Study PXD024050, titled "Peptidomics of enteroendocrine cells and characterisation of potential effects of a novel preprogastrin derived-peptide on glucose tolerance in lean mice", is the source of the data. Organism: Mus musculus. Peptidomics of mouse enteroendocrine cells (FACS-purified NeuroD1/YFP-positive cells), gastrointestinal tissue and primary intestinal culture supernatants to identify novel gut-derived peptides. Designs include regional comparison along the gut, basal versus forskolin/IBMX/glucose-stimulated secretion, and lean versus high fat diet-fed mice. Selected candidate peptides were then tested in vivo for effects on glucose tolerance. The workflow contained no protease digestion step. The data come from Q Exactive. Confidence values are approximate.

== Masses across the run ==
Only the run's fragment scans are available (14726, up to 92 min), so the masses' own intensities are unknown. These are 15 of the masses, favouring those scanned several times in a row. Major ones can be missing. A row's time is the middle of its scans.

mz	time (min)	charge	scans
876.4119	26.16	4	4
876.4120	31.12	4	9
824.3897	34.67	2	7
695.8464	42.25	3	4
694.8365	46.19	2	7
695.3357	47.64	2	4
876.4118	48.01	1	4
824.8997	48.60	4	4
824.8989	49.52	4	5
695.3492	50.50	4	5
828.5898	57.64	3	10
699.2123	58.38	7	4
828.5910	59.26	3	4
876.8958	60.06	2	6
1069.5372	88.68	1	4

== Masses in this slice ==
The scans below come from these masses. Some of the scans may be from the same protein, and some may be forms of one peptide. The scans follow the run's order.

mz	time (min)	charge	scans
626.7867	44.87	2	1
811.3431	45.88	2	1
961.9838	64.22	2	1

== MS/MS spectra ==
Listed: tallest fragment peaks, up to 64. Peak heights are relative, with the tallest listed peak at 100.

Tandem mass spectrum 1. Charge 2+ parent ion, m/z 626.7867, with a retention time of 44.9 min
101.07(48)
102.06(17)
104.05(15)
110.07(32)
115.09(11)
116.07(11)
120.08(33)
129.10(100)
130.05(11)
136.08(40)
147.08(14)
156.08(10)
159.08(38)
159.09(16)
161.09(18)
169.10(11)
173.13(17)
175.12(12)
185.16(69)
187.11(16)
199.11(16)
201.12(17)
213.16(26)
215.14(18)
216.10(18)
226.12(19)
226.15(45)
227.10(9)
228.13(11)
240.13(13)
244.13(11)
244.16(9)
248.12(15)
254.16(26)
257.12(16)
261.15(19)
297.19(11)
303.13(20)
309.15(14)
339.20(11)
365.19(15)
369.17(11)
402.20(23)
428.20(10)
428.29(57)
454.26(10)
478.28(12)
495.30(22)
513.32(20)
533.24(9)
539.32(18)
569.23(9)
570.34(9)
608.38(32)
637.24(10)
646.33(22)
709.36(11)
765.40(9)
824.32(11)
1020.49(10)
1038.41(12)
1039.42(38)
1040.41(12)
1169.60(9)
ID: SSQVMQGMGVSAA
Estimated probability: 90%
Protein: Heterogeneous nuclear ribonucleoprotein F (Hnrnpf, Q9Z2X1)
Peak annotations:
imm. Q: 101.07
imm. M: 104.05
a2: 147.08
y2: 161.09
y3: 248.12
b3: 303.13
b4: 402.20
b5: 533.24

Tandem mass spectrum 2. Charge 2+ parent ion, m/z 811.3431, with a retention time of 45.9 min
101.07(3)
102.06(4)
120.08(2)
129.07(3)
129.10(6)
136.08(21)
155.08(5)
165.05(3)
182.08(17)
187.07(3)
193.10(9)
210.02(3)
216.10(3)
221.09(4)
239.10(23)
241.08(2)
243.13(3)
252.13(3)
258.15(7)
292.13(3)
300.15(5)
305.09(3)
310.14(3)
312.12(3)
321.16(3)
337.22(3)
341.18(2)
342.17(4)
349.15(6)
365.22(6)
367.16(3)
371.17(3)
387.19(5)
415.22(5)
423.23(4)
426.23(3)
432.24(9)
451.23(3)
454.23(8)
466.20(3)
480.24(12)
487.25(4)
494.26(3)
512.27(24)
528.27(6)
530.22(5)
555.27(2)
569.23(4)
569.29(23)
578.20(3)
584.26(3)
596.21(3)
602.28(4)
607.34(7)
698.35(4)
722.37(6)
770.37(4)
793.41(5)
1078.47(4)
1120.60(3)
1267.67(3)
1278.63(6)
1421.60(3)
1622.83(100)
ID: SGLESQSVSGC(+57.02)YGAGY
Estimated probability: 99%
Protein: Heterogeneous nuclear ribonucleoprotein F (Hnrnpf, Q9Z2X1)
Peak annotations:
imm. Q: 101.07
imm. E: 102.06
imm. Y: 136.08
y1: 182.08
y2-H2O: 221.09
y2: 239.10
b3: 258.15
y3-H2O: 292.13
internal-GLE: 300.15
internal-SGC(+57.02): 305.09
y3: 310.14
y4-H2O: 349.15
y4: 367.16
b4: 387.19
y5: 530.22
b6-H2O: 584.26
b6: 602.28
b8-H2O: 770.37

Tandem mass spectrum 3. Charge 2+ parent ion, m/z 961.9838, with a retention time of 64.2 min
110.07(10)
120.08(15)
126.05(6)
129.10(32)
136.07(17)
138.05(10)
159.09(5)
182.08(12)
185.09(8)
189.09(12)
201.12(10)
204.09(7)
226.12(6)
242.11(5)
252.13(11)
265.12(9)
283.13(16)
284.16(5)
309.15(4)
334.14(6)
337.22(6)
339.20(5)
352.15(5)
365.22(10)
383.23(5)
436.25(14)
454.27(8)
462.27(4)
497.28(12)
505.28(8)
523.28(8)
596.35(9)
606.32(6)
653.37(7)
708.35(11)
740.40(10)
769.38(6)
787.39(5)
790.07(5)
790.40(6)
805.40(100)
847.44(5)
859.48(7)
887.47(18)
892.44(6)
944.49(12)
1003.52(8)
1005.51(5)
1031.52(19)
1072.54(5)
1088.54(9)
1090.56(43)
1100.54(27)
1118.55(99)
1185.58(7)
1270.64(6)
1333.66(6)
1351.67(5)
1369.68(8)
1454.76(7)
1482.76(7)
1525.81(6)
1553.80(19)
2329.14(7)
ID: (+42.01)-AAVGRVGSFGSSPPGLASTY
Estimated probability: 99%
Protein: Cytoplasmic dynein 1 light intermediate chain 1 (Dync1li1, Q8R1Q8)
Peak annotations:
imm. F: 120.08
imm. Y: 136.07
y1: 182.08
b2: 185.09
internal-ST: 189.09
internal-PPG: 252.13
y2-H2O: 265.12
y2: 283.13
b3: 284.16
internal-PGLA: 339.20
y3-H2O: 352.15
internal-PPGL: 365.22
internal-PPGLA: 436.25
b5: 497.28
internal-PPGLAS: 523.28
b6: 596.35
b7: 653.37
y7: 708.35
b8: 740.40
y8-H2O: 787.39
y8: 805.40
a9: 859.48
b9: 887.47
y9: 892.44
b10: 944.49
a11: 1003.52
b11: 1031.52
a12: 1090.56
b12-H2O: 1100.54
b12: 1118.55
b15-H2O: 1351.67
b15: 1369.68
b16: 1482.76
a17: 1525.81
b17: 1553.80

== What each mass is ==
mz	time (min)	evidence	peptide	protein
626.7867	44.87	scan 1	SSQVMQGMGVSAA	Hnrnpf
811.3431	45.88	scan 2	SGLESQSVSGC(+57.02)YGAGY	Hnrnpf
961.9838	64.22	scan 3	(+42.01)-AAVGRVGSFGSSPPGLASTY	Dync1li1

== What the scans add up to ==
- Scans 1 and 2: 2 peptides of Heterogeneous nuclear ribonucleoprotein F (Hnrnpf, Q9Z2X1). These scans cover residues 373-385 and 390-405 of its 415 residues.